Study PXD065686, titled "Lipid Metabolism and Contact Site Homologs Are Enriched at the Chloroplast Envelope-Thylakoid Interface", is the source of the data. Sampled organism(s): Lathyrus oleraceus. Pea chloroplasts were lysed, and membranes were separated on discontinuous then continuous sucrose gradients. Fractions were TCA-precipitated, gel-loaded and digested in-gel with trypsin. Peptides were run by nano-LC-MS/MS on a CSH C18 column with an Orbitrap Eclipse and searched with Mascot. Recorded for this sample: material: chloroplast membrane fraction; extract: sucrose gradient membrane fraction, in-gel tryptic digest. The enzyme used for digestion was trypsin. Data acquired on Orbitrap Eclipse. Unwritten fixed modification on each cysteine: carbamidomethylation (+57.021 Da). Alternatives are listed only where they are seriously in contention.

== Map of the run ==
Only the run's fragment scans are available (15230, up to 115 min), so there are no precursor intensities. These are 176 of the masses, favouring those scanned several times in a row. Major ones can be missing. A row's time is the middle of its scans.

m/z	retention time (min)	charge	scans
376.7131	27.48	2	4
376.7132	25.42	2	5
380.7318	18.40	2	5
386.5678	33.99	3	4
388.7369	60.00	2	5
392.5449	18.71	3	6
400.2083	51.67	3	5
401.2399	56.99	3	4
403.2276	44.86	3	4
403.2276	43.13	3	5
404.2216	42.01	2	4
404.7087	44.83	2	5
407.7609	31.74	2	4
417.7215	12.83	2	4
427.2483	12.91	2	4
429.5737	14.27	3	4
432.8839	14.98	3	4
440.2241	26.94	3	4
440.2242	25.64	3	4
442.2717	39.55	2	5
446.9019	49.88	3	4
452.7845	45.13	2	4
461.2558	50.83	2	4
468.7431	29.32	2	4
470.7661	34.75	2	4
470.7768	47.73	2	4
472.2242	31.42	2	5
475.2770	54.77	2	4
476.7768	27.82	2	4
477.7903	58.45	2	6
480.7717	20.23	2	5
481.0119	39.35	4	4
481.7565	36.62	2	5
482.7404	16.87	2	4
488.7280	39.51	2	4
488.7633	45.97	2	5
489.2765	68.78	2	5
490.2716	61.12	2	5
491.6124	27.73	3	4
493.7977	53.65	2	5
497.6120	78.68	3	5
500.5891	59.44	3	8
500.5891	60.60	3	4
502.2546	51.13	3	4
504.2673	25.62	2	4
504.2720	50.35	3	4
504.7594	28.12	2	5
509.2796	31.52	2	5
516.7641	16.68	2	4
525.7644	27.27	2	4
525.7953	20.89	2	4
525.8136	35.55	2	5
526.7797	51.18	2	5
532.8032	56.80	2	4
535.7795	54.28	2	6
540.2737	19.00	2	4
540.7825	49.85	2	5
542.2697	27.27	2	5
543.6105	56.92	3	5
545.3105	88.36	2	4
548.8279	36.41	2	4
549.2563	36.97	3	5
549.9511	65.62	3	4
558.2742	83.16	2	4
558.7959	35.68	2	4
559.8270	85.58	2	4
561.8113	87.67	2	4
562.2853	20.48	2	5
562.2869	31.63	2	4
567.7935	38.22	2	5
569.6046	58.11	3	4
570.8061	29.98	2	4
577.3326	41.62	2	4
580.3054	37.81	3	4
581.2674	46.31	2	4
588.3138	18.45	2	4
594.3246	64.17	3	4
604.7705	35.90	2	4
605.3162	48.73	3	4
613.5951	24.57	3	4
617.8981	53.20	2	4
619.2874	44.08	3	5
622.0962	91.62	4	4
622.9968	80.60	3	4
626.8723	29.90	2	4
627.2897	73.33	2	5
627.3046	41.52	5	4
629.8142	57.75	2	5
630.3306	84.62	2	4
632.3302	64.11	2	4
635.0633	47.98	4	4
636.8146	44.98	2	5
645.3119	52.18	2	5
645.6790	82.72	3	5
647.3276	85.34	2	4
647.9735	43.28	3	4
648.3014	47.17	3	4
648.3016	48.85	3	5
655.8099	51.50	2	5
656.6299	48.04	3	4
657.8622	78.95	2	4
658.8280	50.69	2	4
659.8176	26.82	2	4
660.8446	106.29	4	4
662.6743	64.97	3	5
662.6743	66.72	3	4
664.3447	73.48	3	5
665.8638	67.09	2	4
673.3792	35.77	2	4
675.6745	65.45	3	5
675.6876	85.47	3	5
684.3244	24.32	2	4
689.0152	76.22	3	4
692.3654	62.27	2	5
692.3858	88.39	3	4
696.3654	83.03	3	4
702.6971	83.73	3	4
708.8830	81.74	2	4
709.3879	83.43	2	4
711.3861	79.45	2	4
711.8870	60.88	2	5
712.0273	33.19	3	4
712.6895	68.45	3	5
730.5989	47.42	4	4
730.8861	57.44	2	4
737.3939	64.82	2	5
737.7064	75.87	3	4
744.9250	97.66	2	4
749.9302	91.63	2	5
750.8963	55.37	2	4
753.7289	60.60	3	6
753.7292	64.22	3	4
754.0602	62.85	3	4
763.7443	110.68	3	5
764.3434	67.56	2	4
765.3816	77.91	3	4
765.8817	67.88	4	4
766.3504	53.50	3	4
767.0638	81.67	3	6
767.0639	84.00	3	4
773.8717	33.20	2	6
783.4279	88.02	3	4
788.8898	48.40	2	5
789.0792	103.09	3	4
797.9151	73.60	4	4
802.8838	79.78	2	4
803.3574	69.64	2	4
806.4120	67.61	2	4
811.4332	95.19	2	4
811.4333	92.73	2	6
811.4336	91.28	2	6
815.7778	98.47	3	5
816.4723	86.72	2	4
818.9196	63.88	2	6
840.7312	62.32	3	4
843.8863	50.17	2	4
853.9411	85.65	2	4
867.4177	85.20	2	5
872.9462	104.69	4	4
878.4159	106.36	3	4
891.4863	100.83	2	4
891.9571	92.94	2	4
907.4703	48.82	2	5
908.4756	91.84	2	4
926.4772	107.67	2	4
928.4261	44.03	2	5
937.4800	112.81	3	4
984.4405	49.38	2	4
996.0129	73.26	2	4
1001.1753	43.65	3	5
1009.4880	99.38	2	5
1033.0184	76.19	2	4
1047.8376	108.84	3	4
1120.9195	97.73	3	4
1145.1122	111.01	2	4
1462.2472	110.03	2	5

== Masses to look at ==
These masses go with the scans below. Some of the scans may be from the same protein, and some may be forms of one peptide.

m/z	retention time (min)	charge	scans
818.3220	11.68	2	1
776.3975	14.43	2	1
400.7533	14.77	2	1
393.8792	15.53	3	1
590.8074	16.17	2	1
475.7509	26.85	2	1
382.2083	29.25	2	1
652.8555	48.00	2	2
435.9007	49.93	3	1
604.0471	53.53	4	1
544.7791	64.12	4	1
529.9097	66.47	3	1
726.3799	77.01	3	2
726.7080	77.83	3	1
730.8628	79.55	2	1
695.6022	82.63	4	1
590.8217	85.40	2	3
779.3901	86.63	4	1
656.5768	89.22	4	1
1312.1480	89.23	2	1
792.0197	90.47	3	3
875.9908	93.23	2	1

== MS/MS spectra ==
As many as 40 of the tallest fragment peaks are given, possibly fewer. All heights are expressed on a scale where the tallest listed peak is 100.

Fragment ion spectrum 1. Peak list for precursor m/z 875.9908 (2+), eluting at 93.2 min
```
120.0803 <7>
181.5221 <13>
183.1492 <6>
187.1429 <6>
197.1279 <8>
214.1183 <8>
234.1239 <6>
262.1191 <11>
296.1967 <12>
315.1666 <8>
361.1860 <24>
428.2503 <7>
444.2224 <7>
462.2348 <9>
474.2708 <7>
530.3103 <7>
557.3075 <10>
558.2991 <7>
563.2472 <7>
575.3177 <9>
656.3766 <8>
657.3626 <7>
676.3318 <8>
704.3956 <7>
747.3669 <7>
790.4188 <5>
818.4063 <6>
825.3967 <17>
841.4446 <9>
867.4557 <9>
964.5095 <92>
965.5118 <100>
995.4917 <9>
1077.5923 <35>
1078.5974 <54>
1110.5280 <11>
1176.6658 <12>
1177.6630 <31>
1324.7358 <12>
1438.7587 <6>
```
Best candidate: LTVNFVLPYSSQLAAK
Certainty: 90%
From: ATP synthase subunit delta', mitochondrial (Q41000)
Peak assignments:
120.08	F immonium
187.14	a2
197.13	b2-H2O
296.20	b3-H2O
315.17	TVN internal
361.19	VNF internal
428.25	b4
462.23	TVNF internal
474.27	NFVL internal
557.31	b5-H2O
563.25	PYSSQ internal
575.32	b5
656.38	b6-H2O
657.36	b6-NH3
676.33	PYSSQL internal
704.40	y7
867.46	y8
964.51	y9
965.51	y9 13C
1077.59	y10
1176.67	y11

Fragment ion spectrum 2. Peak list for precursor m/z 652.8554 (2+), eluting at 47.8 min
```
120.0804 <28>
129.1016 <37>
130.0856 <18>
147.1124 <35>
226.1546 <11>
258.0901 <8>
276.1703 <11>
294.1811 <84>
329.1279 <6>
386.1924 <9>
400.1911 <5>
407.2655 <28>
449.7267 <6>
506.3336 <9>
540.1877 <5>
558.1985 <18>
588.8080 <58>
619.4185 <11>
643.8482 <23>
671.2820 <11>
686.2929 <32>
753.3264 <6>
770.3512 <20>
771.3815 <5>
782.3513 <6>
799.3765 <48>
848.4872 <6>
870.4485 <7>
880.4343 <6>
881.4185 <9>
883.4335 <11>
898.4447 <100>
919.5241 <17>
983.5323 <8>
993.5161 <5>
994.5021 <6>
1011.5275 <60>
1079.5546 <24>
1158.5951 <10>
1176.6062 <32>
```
Best candidate: KPCANDIVIFK
Certainty: 99%
From: signal peptidase I (KIW84_070406, A0A9D4ZUE7)
Peak assignments:
120.08	F immonium
129.10	y1-H2O
130.09	y1-NH3
147.11	y1
226.15	b2
258.09	PC internal
276.17	y2-H2O
294.18	y2
329.13	PCA internal
400.19	b7^2
407.27	y3
449.73	b8^2
506.33	y4
558.20	PCAND internal
588.81	y10^2
619.42	y5
643.85	p-H2O^2
671.28	PCANDI internal
686.29	b6
771.38	a7
782.35	b7-NH3
799.38	b7
848.49	y7
870.45	a8
880.43	b8-H2O
881.42	b8-NH3
898.44	b8
919.52	y8
983.53	a9
993.52	b9-H2O
994.50	b9-NH3
1011.53	b9
1079.55	y9
1158.60	b10
1176.61	y10

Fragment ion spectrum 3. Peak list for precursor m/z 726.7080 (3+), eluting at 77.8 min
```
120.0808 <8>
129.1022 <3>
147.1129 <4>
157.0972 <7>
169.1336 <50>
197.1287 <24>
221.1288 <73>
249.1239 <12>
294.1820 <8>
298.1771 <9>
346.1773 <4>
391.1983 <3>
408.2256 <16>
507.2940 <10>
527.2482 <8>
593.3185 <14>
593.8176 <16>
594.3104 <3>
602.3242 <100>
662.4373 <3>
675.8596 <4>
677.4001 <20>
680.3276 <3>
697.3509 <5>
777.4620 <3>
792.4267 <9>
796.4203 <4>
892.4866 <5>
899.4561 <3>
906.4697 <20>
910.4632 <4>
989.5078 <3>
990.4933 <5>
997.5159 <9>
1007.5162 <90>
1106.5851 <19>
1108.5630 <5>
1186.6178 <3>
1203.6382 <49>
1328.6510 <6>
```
Best candidate: SPPVLQEVGYTDN[Deamidated]DVFIKR
Certainty: 90%
From: signal peptidase I (KIW84_070406, A0A9D4ZUE7)
Peak assignments:
120.08	F immonium
157.10	a2
294.18	PPV internal
662.44	y5
777.46	y6
892.49	y7
899.46	y15^2
989.51	y8-H2O
990.49	y8-NH3
997.52	y17^2
1007.52	y8
1108.56	y9
1328.65	y11

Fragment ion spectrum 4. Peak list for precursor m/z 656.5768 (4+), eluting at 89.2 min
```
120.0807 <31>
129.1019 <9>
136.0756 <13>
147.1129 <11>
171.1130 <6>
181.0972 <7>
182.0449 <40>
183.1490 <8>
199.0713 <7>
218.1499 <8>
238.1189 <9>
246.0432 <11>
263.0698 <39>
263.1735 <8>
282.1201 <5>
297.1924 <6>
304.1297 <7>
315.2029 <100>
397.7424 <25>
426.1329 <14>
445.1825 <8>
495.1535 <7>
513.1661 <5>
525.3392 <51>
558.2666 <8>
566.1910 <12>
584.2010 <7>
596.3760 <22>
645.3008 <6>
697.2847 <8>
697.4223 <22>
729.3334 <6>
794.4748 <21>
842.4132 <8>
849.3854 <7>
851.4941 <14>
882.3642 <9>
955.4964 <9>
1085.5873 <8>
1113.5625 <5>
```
Best candidate: DM[Oxidation]YSALNAVSGHYISFGPTAPIPAK
Certainty: 99%
From: Photosystem II repair protein PSB27-H1, chloroplastic (KIW84_070972, A0A9D4VHL1)
Peak assignments:
120.08	F immonium
129.10	y1-H2O
136.08	Y immonium
147.11	y1
171.11	AV internal
199.07	b2-CH4SO
218.15	y2
263.07	b2
263.17	y5^2
282.12	SGH internal
297.19	y3-H2O
315.20	y3
397.74	y8^2
426.13	b3
445.18	SGHY internal
495.15	b4-H2O
513.17	b4
525.34	y5
566.19	b5-H2O
584.20	b5
596.38	y6
697.28	b6
697.42	y7
794.47	y8
851.49	y9
882.36	b8
955.50	y19-NH3^2

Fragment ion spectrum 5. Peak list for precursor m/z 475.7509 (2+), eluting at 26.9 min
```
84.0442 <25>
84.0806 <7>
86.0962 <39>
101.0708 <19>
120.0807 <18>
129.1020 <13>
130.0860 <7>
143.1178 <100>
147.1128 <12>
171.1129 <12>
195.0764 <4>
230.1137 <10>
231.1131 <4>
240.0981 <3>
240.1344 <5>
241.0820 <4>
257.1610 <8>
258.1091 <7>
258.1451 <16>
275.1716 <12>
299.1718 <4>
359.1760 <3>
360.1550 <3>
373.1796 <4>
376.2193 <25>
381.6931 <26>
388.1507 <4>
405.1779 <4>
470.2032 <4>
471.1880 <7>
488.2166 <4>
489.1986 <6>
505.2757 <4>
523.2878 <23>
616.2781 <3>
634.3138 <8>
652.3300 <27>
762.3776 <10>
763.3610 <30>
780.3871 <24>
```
Best candidate: GLQEFTQK
Certainty: 99%
From: ATP synthase subunit delta', mitochondrial (Q41000)
Peak assignments:
84.04	E-H2O immonium
84.08	K-NH3 immonium
86.10	L/I immonium
101.07	Q immonium
120.08	F immonium
129.10	y1-H2O
130.09	y1-NH3
143.12	a2
147.11	y1
171.11	b2
230.11	TQ internal
240.10	QE-H2O internal
257.16	y2-H2O
258.11	QE internal
258.15	y2-NH3
275.17	y2
299.17	b3
376.22	y3
381.69	y6-H2O^2
405.18	QEF internal
505.28	y4-H2O
523.29	y4
634.31	y5-H2O
652.33	y5
762.38	y6-H2O
763.36	y6-NH3
780.39	y6

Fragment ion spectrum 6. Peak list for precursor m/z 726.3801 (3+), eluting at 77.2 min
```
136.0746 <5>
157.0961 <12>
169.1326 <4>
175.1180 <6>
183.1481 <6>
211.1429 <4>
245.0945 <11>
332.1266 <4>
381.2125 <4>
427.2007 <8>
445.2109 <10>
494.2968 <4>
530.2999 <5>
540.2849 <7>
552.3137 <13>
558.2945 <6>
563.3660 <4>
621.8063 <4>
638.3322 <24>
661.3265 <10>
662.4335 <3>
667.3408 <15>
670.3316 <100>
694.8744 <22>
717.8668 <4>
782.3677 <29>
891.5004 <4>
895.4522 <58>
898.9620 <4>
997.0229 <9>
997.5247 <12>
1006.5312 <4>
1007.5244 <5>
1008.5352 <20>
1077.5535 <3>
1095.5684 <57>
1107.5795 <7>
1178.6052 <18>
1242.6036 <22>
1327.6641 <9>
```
Relative to scan 3, the neutral mass is about 0.98 Da lighter. Shared peaks include scan 3's y5. Moved by the same mass, divided by the ion's charge: scan 3's y7 to 891.50, y8 to 1006.53, y9 to 1107.58, y11 to 1327.66, y15^2 to 898.96.
Best candidate: SPPVLQEVGYTDNDVFIKR
Certainty: 90%
From: signal peptidase I (KIW84_070406, A0A9D4ZUE7)
Peak assignments:
136.07	Y immonium
157.10	a2
175.12	y1
381.21	b4
494.30	b5
563.37	y4
662.43	y5
891.50	y7
898.96	y15^2
997.02	y17^2
997.52	y17^2 13C
1006.53	y8
1107.58	y9
1327.66	y11
Likely also present: LPM[Oxidation]SIIDDYTIR/2 at m/z 726.87, with b2 211.14, b4 445.21, y4 552.31, b5 558.29, y5 667.34, y6 782.37, y7 895.45, y8 1008.54, y9 1095.57, y10 1242.60

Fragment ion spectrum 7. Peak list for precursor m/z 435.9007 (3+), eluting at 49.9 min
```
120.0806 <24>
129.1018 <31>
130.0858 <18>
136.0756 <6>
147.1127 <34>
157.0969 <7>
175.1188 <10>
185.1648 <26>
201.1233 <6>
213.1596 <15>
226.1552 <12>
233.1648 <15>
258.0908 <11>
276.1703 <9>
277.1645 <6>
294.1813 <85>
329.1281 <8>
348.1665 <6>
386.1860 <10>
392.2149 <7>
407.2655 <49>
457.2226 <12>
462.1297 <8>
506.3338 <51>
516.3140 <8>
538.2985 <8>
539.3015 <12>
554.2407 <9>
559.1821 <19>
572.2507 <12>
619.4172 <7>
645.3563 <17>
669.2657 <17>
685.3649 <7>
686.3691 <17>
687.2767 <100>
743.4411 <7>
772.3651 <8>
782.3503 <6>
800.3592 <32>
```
Against scan 2, the neutral mass is about 0.98 Da heavier. Recurring here: that scan's b2, y1, y2, y3, y4 and y5. Shifted by that mass: that scan's b6 to 687.28, b7 to 800.36.
Best candidate: KPCAN[Deamidated]DIVIFK
Certainty: 99%
From: signal peptidase I (KIW84_070406, A0A9D4ZUE7)
Peak assignments:
120.08	F immonium
129.10	y1-H2O
130.09	y1-NH3
147.11	y1
185.16	IV-CO internal
213.16	IV internal
226.16	b2
258.09	PC internal
276.17	y2-H2O
294.18	y2
329.13	PCA internal
386.19	b3
407.27	y3
457.22	b4
462.13	CAN[Deamidated]D internal
506.33	y4
554.24	b5-H2O
559.18	PCAN[Deamidated]D internal
572.25	b5
619.42	y5
669.27	b6-H2O
687.28	b6
772.37	a7
782.35	b7-H2O
800.36	b7

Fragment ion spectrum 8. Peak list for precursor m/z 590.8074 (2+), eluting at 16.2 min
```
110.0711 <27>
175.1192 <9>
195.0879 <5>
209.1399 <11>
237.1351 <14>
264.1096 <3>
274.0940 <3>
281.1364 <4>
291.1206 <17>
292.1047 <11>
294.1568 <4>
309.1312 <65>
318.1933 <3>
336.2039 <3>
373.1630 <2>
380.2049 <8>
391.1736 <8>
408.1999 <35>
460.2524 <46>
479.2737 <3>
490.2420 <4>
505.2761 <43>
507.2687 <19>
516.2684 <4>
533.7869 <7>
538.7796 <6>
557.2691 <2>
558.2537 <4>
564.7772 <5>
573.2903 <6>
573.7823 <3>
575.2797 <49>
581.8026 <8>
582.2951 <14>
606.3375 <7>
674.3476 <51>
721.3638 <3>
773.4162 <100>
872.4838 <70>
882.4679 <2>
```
Best candidate: NGHVVVN[Deamidated]GVER
Certainty: 99%
From: signal peptidase I (KIW84_070406, A0A9D4ZUE7)
Peak assignments:
110.07	H immonium
175.12	y1
195.09	GH internal
209.14	HV-CO internal
237.14	HV internal
281.14	a3
291.12	b3-H2O
292.10	b3-NH3
294.16	GHV internal
309.13	b3
336.20	HVV internal
380.20	a4
391.17	b4-NH3
408.20	b4
460.25	y4
479.27	a5
490.24	b5-NH3
505.28	y9^2
507.27	b5
533.79	y10^2
557.27	y5-H2O
558.25	y5-NH3
575.28	y5
581.80	p-H2O^2
582.30	p-NH3^2
606.34	b6
674.35	y6
721.36	b7
773.42	y7
872.48	y8

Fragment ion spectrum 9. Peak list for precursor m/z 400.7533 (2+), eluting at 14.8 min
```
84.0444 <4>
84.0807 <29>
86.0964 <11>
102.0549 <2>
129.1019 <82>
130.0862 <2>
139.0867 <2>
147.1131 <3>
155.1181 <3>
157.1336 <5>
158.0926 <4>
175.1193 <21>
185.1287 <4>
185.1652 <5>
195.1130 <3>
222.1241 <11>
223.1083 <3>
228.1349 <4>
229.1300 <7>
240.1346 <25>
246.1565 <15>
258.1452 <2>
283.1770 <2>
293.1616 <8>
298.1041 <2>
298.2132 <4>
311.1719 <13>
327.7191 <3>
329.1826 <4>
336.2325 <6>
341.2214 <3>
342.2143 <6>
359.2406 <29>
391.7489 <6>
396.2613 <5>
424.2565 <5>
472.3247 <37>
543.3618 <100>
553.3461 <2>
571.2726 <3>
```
Best candidate: EKALLAR
Certainty: 99%
From: Photosystem II repair protein PSB27-H1, chloroplastic (KIW84_070972, A0A9D4VHL1)
Peak assignments:
84.04	E-H2O immonium
84.08	K-NH3 immonium
86.10	L/I immonium
102.05	a1
157.13	AL-CO internal
158.09	y1-NH3
175.12	y1
185.13	AL internal
229.13	y2-NH3
240.13	b2-H2O
246.16	y2
258.15	b2
298.21	ALL internal
311.17	b3-H2O
327.72	y6-NH3^2
329.18	b3
336.23	y6^2
342.21	y3-NH3
359.24	y3
391.75	p-H2O^2
424.26	b4-H2O
472.32	y4
543.36	y5

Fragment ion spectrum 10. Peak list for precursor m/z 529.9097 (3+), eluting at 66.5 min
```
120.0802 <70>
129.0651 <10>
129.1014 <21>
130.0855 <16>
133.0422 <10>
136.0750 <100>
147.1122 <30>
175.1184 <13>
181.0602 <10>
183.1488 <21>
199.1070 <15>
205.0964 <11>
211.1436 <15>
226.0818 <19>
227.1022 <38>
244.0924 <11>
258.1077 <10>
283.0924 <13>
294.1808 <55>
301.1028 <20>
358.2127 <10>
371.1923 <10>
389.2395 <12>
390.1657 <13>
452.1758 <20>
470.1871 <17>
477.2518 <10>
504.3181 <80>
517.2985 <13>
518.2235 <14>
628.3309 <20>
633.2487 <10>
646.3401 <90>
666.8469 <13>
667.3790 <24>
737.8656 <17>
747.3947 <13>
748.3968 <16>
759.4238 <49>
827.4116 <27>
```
Best candidate: ENPEYQCYPIFK
Certainty: 99%
From: magnesium-protoporphyrin IX monomethyl ester (oxidative) cyclase (KIW84_032779, A0A9D4XUV2)
Peak assignments:
120.08	F immonium
129.10	y1-H2O
130.09	y1-NH3
133.04	C(cam) immonium
136.08	Y immonium
147.11	y1
183.15	PI-CO internal
199.11	PE-CO internal
211.14	PI internal
226.08	b2-H2O
227.10	PE internal
244.09	b2
294.18	y2
358.21	PIF internal
390.17	PEY internal
452.18	b4-H2O
470.19	b4
504.32	y4
518.22	PEYQ internal
633.25	b5
667.38	y5
827.41	y6

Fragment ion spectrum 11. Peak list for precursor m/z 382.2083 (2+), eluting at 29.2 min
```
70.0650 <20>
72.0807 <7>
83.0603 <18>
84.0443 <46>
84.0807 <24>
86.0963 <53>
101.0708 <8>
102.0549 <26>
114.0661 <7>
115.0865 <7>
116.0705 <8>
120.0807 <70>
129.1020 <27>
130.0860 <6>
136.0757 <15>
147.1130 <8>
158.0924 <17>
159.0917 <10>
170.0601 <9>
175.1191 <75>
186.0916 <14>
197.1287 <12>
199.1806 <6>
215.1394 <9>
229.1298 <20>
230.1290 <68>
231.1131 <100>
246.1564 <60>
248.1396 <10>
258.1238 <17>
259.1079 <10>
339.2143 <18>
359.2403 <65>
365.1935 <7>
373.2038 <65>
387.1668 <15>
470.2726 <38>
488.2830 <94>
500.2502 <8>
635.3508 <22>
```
Best candidate: unidentified

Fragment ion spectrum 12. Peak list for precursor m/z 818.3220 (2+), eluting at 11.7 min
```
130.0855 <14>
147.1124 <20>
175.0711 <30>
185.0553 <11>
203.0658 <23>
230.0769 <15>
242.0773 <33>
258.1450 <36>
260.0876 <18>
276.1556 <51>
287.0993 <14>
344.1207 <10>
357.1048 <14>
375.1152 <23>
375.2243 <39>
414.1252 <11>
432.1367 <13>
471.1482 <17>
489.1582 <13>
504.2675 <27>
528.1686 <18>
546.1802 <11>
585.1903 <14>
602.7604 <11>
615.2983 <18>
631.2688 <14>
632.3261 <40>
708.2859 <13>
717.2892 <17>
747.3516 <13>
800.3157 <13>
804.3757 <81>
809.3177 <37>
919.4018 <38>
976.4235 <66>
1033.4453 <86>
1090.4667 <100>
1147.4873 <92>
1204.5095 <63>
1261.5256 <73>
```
Best candidate: DSGDGGGGGGDGDQEVEK
Certainty: 99%
From: signal peptidase I (KIW84_070406, A0A9D4ZUE7)
Peak assignments:
130.09	y1-NH3
147.11	y1
175.07	a2
185.06	b2-H2O
203.07	b2
230.08	GDG internal
242.08	b3-H2O
258.15	y2-H2O
260.09	b3
276.16	y2
287.10	GDGG internal
357.10	b4-H2O
375.12	b4
375.22	y3
414.13	b5-H2O
432.14	b5
471.15	b6-H2O
489.16	b6
504.27	y4
528.17	b7-H2O
546.18	b7
585.19	b8-H2O
602.76	y13^2
615.30	y5-NH3
631.27	y14^2
632.33	y5
708.29	y16-H2O^2
717.29	y16^2
747.35	y6
804.38	y7
809.32	p-H2O^2
919.40	y8
976.42	y9
1033.45	y10
1090.47	y11
1147.49	y12
1204.51	y13
1261.53	y14

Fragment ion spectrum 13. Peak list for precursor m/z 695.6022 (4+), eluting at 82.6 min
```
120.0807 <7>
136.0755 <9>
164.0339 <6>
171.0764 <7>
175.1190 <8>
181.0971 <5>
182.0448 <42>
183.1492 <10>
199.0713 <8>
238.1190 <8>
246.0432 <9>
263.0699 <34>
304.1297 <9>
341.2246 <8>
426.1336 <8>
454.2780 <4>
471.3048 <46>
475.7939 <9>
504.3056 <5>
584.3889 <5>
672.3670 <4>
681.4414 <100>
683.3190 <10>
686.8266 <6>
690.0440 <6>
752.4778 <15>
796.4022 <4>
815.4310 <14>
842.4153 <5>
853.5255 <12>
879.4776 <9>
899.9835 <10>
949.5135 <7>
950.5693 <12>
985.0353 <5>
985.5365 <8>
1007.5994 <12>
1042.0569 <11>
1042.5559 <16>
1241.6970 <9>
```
Compared with scan 4, the neutral mass is about 156.10 Da heavier. Recurring here: scan 4's b2 and b3. Shifted by that mass, divided by the ion's charge: scan 4's y3 to 471.30 (y4 here), y5 to 681.44 (y6 here), y5^2 to 341.22 (y6^2 here), y6 to 752.48 (y7 here), y7 to 853.53 (y8 here).
Best candidate: DM[Oxidation]YSALNAVSGHYISFGPTAPIPAKR
Certainty: 99%
From: Photosystem II repair protein PSB27-H1, chloroplastic (KIW84_070972, A0A9D4VHL1)
Peak assignments:
120.08	F immonium
136.08	Y immonium
175.12	y1
199.07	b2-CH4SO
263.07	b2
341.22	y6^2
426.13	b3
454.28	y4-NH3
471.30	y4
475.79	y9^2
504.31	y10^2
584.39	y5
681.44	y6
752.48	y7
853.53	y8
899.98	y17^2
949.51	y18^2
950.57	y9
985.04	y19^2
985.54	y19^2 13C
1007.60	y10
1042.06	y20^2
1042.56	y20^2 13C
1241.70	y12

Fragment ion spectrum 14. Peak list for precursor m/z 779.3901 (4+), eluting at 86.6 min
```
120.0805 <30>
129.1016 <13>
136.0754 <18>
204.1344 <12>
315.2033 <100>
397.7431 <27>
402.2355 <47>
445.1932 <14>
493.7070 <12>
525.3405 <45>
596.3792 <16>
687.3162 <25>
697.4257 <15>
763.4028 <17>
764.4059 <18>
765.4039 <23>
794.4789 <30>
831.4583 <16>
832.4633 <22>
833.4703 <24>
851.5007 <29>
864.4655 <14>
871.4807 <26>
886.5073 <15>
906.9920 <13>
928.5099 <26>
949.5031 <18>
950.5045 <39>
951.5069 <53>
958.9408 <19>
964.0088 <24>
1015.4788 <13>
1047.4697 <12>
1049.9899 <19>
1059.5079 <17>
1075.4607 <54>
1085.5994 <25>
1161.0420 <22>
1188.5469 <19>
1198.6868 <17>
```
Relative to scan 4, the neutral mass is about 491.25 Da heavier. Recurring here: scan 4's y3, y5, y6, y7, y8, y8^2 and y9. Shifted by that mass: that scan's b5 to 1075.46 (b9 here), b6 to 1188.55 (b10 here).
Best candidate: TSFRDM[Oxidation]YSALNAVSGHYISFGPTAPIPAK
Certainty: 90%
From: Photosystem II repair protein PSB27-H1, chloroplastic (KIW84_070972, A0A9D4VHL1)
Peak assignments:
120.08	F immonium
129.10	y1-H2O
136.08	Y immonium
315.20	y3
397.74	y8^2
493.71	b8-H2O^2
525.34	y5
596.38	y6
687.32	b12^2
697.43	y7
794.48	y8
851.50	y9
906.99	y18^2
958.94	b17^2
964.01	y19^2
1015.48	b18^2
1049.99	b19-H2O^2
1075.46	b9
1085.60	y11
1161.04	b21^2
1188.55	b10
1198.69	y12
Likely also present: VFKDVIEPLENVSVTM[Oxidation]IPTGK/3 at m/z 778.09, with y2 204.13, y4 402.24, y7 763.40, b7 831.46, y9 949.50

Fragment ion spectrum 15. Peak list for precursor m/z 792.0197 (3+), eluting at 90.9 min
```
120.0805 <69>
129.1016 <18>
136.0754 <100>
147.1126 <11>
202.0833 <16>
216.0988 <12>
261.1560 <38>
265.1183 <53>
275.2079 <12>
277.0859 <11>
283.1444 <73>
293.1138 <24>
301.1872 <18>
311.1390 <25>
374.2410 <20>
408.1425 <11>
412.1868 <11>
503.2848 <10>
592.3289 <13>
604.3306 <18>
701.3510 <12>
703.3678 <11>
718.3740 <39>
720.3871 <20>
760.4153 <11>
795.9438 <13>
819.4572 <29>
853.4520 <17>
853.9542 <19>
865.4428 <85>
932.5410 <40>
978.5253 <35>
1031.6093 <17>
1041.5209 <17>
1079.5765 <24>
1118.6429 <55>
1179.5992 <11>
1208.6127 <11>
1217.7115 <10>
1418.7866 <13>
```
Best candidate: FYTTDFDEM[Oxidation]ETLFNTEINK
Certainty: 99%
From: magnesium-protoporphyrin IX monomethyl ester (oxidative) cyclase (KIW84_032779, A0A9D4XUV2)
Peak assignments:
120.08	F immonium
129.10	y1-H2O
136.08	Y immonium
147.11	y1
216.10	NT internal
261.16	y2
265.12	YT internal
277.09	EM[Oxidation] internal
283.14	a2
311.14	b2
374.24	y3
412.19	b3
503.28	y4
604.33	y5
701.35	y6-NH3
718.37	y6
865.44	y7
978.53	y8
1079.58	y9
1208.61	y10
Likely also present: YEDNFDATSNVSVLVQTTDKK/3 at m/z 792.05, with y2 275.21, b2 293.11, b3 408.14, y5 592.33, y6 720.39, y7 819.46, y8 932.54, y9 1031.61, y10 1118.64, y11 1217.71, y13 1418.79

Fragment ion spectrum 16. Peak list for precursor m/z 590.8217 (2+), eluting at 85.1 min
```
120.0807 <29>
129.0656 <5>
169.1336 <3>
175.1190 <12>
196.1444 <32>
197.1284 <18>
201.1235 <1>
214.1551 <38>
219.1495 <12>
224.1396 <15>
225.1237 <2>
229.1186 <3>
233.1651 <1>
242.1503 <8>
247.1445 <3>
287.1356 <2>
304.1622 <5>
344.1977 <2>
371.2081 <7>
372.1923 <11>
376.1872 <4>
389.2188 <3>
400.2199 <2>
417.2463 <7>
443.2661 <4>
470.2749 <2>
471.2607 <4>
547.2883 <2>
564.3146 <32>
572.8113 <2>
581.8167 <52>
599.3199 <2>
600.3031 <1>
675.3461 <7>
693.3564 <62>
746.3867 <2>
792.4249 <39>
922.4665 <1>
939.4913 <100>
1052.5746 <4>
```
Best candidate: QIFVEFLER
Certainty: 99%
From: magnesium-protoporphyrin IX monomethyl ester (oxidative) cyclase (KIW84_032779, A0A9D4XUV2)
Peak assignments:
120.08	F immonium
175.12	y1
201.12	VE-CO internal
214.16	a2
219.15	FV-CO internal
224.14	b2-H2O
225.12	b2-NH3
229.12	VE internal
242.15	b2
247.14	FV internal
287.14	y2-NH3
304.16	y2
371.21	b3-H2O
372.19	b3-NH3
376.19	FVE internal
389.22	b3
400.22	y3-NH3
417.25	y3
470.27	b4-H2O
471.26	b4-NH3
547.29	y4-NH3
564.31	y4
581.82	p-H2O^2
599.32	b5-H2O
600.30	b5-NH3
675.35	y5-H2O
693.36	y5
746.39	b6-H2O
792.42	y6
922.47	y7-NH3
939.49	y7
1052.57	y8

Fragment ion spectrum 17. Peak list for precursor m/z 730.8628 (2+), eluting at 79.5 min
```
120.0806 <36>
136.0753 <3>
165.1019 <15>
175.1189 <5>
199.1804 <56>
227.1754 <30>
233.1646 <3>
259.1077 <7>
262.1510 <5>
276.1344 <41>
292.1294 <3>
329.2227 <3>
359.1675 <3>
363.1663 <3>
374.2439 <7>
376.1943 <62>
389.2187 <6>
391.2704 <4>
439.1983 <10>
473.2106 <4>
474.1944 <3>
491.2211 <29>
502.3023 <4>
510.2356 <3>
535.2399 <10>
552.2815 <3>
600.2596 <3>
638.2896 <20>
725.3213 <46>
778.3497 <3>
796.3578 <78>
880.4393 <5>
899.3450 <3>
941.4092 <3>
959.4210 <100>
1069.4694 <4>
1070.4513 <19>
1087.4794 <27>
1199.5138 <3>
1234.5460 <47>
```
Best candidate: no peptide assigned

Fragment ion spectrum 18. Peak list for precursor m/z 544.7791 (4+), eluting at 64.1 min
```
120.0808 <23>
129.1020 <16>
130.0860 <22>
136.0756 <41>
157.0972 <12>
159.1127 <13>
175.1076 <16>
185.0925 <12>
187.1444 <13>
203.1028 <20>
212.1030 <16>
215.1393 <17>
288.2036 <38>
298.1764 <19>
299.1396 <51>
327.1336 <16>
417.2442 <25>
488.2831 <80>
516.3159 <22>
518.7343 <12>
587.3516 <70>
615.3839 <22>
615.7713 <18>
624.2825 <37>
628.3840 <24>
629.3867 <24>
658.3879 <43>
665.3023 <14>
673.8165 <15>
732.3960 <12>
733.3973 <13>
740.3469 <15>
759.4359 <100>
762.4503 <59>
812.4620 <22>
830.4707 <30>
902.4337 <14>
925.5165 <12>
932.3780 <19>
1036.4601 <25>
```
Best candidate: TTITM[Oxidation]DKNDPNVATAVAELR
Certainty: 99%
From: Photosystem II repair protein PSB27-H1, chloroplastic (KIW84_070972, A0A9D4VHL1)
Peak assignments:
175.11	a2
185.09	b2-H2O
187.14	TI-CO internal
203.10	b2
212.10	PN internal
215.14	TI internal
288.20	y2
298.18	b3-H2O
417.24	y3
488.28	y4
518.73	b9^2
587.35	y5
615.77	b11-NH3^2
624.28	b11^2
658.39	y6
665.30	b12-NH3^2
673.82	b12^2
759.44	y7
812.46	y8-H2O
830.47	y8
1036.46	b9

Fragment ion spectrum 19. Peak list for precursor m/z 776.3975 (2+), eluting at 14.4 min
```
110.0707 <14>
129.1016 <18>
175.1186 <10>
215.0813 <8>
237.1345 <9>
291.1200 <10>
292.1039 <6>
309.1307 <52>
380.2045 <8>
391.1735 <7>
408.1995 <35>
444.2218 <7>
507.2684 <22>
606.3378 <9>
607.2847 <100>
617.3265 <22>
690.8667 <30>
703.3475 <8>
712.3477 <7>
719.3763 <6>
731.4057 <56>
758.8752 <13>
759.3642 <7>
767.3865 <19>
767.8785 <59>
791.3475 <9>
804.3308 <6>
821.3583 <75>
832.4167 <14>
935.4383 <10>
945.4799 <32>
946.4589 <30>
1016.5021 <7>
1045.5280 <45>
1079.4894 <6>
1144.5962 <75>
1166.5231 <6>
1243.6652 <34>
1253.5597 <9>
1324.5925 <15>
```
Relative to scan 8, the neutral mass is about 371.18 Da heavier. Recurring here: that scan's b3, b4, b5 and b6. Moved by the same mass, divided by the ion's charge: that scan's y5 to 946.46 (y8 here), y6 to 1045.53 (y9 here), y7 to 1144.60 (y10 here), y8 to 1243.67 (y11 here), y9^2 to 690.87 (y12^2 here).
Best candidate: NGHVVVNGVERDEK
Certainty: 99%
From: signal peptidase I (KIW84_070406, A0A9D4ZUE7)
Peak assignments:
110.07	H immonium
129.10	y1-H2O
237.13	HV internal
291.12	b3-H2O
292.10	b3-NH3
309.13	b3
380.20	a4
391.17	b4-NH3
408.20	b4
507.27	b5
606.34	b6
690.87	y12^2
703.35	b13^2
719.38	y13^2
767.39	p-H2O^2
767.88	p-NH3^2
832.42	y7
946.46	y8
1045.53	y9
1144.60	y10
1243.67	y11

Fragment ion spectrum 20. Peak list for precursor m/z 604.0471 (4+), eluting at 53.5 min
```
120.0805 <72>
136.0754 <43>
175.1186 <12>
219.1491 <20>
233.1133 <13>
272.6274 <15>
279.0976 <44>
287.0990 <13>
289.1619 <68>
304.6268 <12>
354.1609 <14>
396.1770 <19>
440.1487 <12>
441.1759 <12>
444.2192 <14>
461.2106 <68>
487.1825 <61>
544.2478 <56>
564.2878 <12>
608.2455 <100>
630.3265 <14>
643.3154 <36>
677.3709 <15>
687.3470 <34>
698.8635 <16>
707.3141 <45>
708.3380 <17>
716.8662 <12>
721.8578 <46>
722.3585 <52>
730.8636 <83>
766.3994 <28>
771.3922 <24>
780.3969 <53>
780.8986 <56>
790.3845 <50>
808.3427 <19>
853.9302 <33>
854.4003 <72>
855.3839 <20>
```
Best candidate: YEM[Oxidation]KPIRVPENSVFVM[Oxidation]GDNR
Certainty: 99%
From: signal peptidase I (KIW84_070406, A0A9D4ZUE7)
Peak assignments:
120.08	F immonium
136.08	Y immonium
175.12	y1
272.63	y5-CH4SO^2
287.10	GDN internal
289.16	y2
304.63	y5^2
354.16	y6^2
440.15	b3
461.21	y4
544.25	y5-CH4SO
608.25	y5
630.33	b10^2
643.32	y6-CH4SO
687.35	b11^2
707.31	y6
721.86	b12-H2O^2
722.36	b12-H2O^2 13C
730.86	b12^2
771.39	b13-H2O^2
780.40	b13^2
780.90	b13^2 13C
790.38	y7-CH4SO
853.93	b14^2

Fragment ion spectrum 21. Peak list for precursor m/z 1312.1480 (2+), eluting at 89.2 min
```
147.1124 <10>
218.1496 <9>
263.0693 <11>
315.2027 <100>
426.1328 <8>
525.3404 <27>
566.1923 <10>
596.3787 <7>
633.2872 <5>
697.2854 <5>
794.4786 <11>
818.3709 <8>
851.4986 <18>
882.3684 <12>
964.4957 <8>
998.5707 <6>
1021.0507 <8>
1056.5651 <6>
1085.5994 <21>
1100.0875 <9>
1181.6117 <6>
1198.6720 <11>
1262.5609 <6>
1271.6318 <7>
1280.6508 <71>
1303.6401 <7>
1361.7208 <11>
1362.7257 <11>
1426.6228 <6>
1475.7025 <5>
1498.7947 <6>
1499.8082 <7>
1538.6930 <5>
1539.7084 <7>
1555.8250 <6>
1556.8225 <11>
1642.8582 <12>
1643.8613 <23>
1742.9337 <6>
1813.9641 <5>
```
The same neutral mass as scan 4, at another charge and at about the same time. The peaks in common include scan 4's b8, y1, y2, y3, y5, y6, y8 and y9.
Best candidate: DM[Oxidation]YSALNAVSGHYISFGPTAPIPAK
Certainty: 99%
From: Photosystem II repair protein PSB27-H1, chloroplastic (KIW84_070972, A0A9D4VHL1)
Peak assignments:
147.11	y1
218.15	y2
263.07	b2
315.20	y3
426.13	b3
525.34	y5
566.19	b5-H2O
596.38	y6
633.29	b6-CH4SO
697.29	b6
794.48	y8
818.37	b8-CH4SO
851.50	y9
882.37	b8
998.57	y10
1085.60	y11
1198.67	y12
1303.64	p-NH3^2
1498.79	y14
1499.81	y14 13C
1538.69	b14
1539.71	b14 13C
1555.83	y15
1556.82	y15 13C
1642.86	y16
1643.86	y16 13C

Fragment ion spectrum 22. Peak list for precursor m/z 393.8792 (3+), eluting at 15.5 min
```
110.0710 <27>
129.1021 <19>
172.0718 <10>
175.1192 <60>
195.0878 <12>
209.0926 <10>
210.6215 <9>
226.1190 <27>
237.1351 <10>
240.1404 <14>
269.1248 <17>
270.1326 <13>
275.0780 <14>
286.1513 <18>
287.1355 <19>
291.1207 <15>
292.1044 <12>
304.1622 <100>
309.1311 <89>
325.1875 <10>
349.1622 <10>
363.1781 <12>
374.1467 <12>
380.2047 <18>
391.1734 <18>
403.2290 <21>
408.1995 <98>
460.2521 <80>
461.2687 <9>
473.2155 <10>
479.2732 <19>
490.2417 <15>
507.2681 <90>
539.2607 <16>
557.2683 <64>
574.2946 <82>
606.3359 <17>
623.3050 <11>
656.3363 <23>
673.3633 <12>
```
Relative to scan 8, the neutral mass is about 0.98 Da lighter. The peaks in common include scan 8's b3, b4, b5, b6, y1 and y4. Shifted by that mass: that scan's y5 to 574.29, y6 to 673.36.
Best candidate: NGHVVVNGVER
Certainty: 99%
From: signal peptidase I (KIW84_070406, A0A9D4ZUE7)
Peak assignments:
110.07	H immonium
172.07	b2
175.12	y1
195.09	GH internal
237.14	HV internal
286.15	y2-H2O
287.14	y2-NH3
291.12	b3-H2O
292.10	b3-NH3
304.16	y2
309.13	b3
380.20	a4
391.17	b4-NH3
403.23	y3
408.20	b4
460.25	y4
479.27	a5
490.24	b5-NH3
507.27	b5
557.27	y5-NH3
574.29	y5
606.34	b6
656.34	y6-NH3
673.36	y6

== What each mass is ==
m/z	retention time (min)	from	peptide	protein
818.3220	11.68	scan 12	DSGDGGGGGGDGDQEVEK	signal peptidase I (A0A9D4ZUE7)
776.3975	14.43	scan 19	NGHVVVNGVERDEK	signal peptidase I (A0A9D4ZUE7)
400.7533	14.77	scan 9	EKALLAR	Photosystem II repair protein PSB27-H1, chloroplastic (A0A9D4VHL1)
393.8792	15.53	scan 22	NGHVVVNGVER	signal peptidase I (A0A9D4ZUE7)
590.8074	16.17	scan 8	NGHVVVN[Deamidated]GVER	signal peptidase I (A0A9D4ZUE7)
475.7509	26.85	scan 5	GLQEFTQK	ATP synthase subunit delta', mitochondrial (Q41000)
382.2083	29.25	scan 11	unknown	-
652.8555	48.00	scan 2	KPCANDIVIFK	signal peptidase I (A0A9D4ZUE7)
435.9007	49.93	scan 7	KPCAN[Deamidated]DIVIFK	signal peptidase I (A0A9D4ZUE7)
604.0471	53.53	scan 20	YEM[Oxidation]KPIRVPENSVFVM[Oxidation]GDNR	signal peptidase I (A0A9D4ZUE7)
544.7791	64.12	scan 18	TTITM[Oxidation]DKNDPNVATAVAELR	Photosystem II repair protein PSB27-H1, chloroplastic (A0A9D4VHL1)
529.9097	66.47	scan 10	ENPEYQCYPIFK	magnesium-protoporphyrin IX monomethyl ester (oxidative) cyclase (A0A9D4XUV2)
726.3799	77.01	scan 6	SPPVLQEVGYTDNDVFIKR	signal peptidase I (A0A9D4ZUE7)
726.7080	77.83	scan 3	SPPVLQEVGYTDN[Deamidated]DVFIKR	signal peptidase I (A0A9D4ZUE7)
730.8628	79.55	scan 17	unknown	-
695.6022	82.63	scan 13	DM[Oxidation]YSALNAVSGHYISFGPTAPIPAKR	Photosystem II repair protein PSB27-H1, chloroplastic (A0A9D4VHL1)
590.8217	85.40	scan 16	QIFVEFLER	magnesium-protoporphyrin IX monomethyl ester (oxidative) cyclase (A0A9D4XUV2)
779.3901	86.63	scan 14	TSFRDM[Oxidation]YSALNAVSGHYISFGPTAPIPAK	Photosystem II repair protein PSB27-H1, chloroplastic (A0A9D4VHL1)
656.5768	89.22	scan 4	DM[Oxidation]YSALNAVSGHYISFGPTAPIPAK	Photosystem II repair protein PSB27-H1, chloroplastic (A0A9D4VHL1)
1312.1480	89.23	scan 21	DM[Oxidation]YSALNAVSGHYISFGPTAPIPAK	Photosystem II repair protein PSB27-H1, chloroplastic (A0A9D4VHL1)
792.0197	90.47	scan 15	FYTTDFDEM[Oxidation]ETLFNTEINK	magnesium-protoporphyrin IX monomethyl ester (oxidative) cyclase (A0A9D4XUV2)
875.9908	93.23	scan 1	LTVNFVLPYSSQLAAK	ATP synthase subunit delta', mitochondrial (Q41000)

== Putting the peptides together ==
- Scans 1 and 5: 2 peptides of ATP synthase subunit delta', mitochondrial (Q41000). These scans cover residues 67-82 and 161-168 of its 197 residues.
- Scans 2, 3, 6, 7, 8, 12, 19, 20 and 22: 6 peptides of signal peptidase I (KIW84_070406, A0A9D4ZUE7). These scans cover residues 86-103, 171-200, 213-226 and 234-253 of its 310 residues.
- Scans 4, 9, 13, 14, 18 and 21: 5 peptides of Photosystem II repair protein PSB27-H1, chloroplastic (KIW84_070972, A0A9D4VHL1). These scans cover residues 83-102 and 115-151 of its 170 residues.
- Scans 10, 15 and 16: 3 peptides of magnesium-protoporphyrin IX monomethyl ester (oxidative) cyclase (KIW84_032779, A0A9D4XUV2). These scans cover residues 65-83, 125-133 and 231-242 of its 404 residues.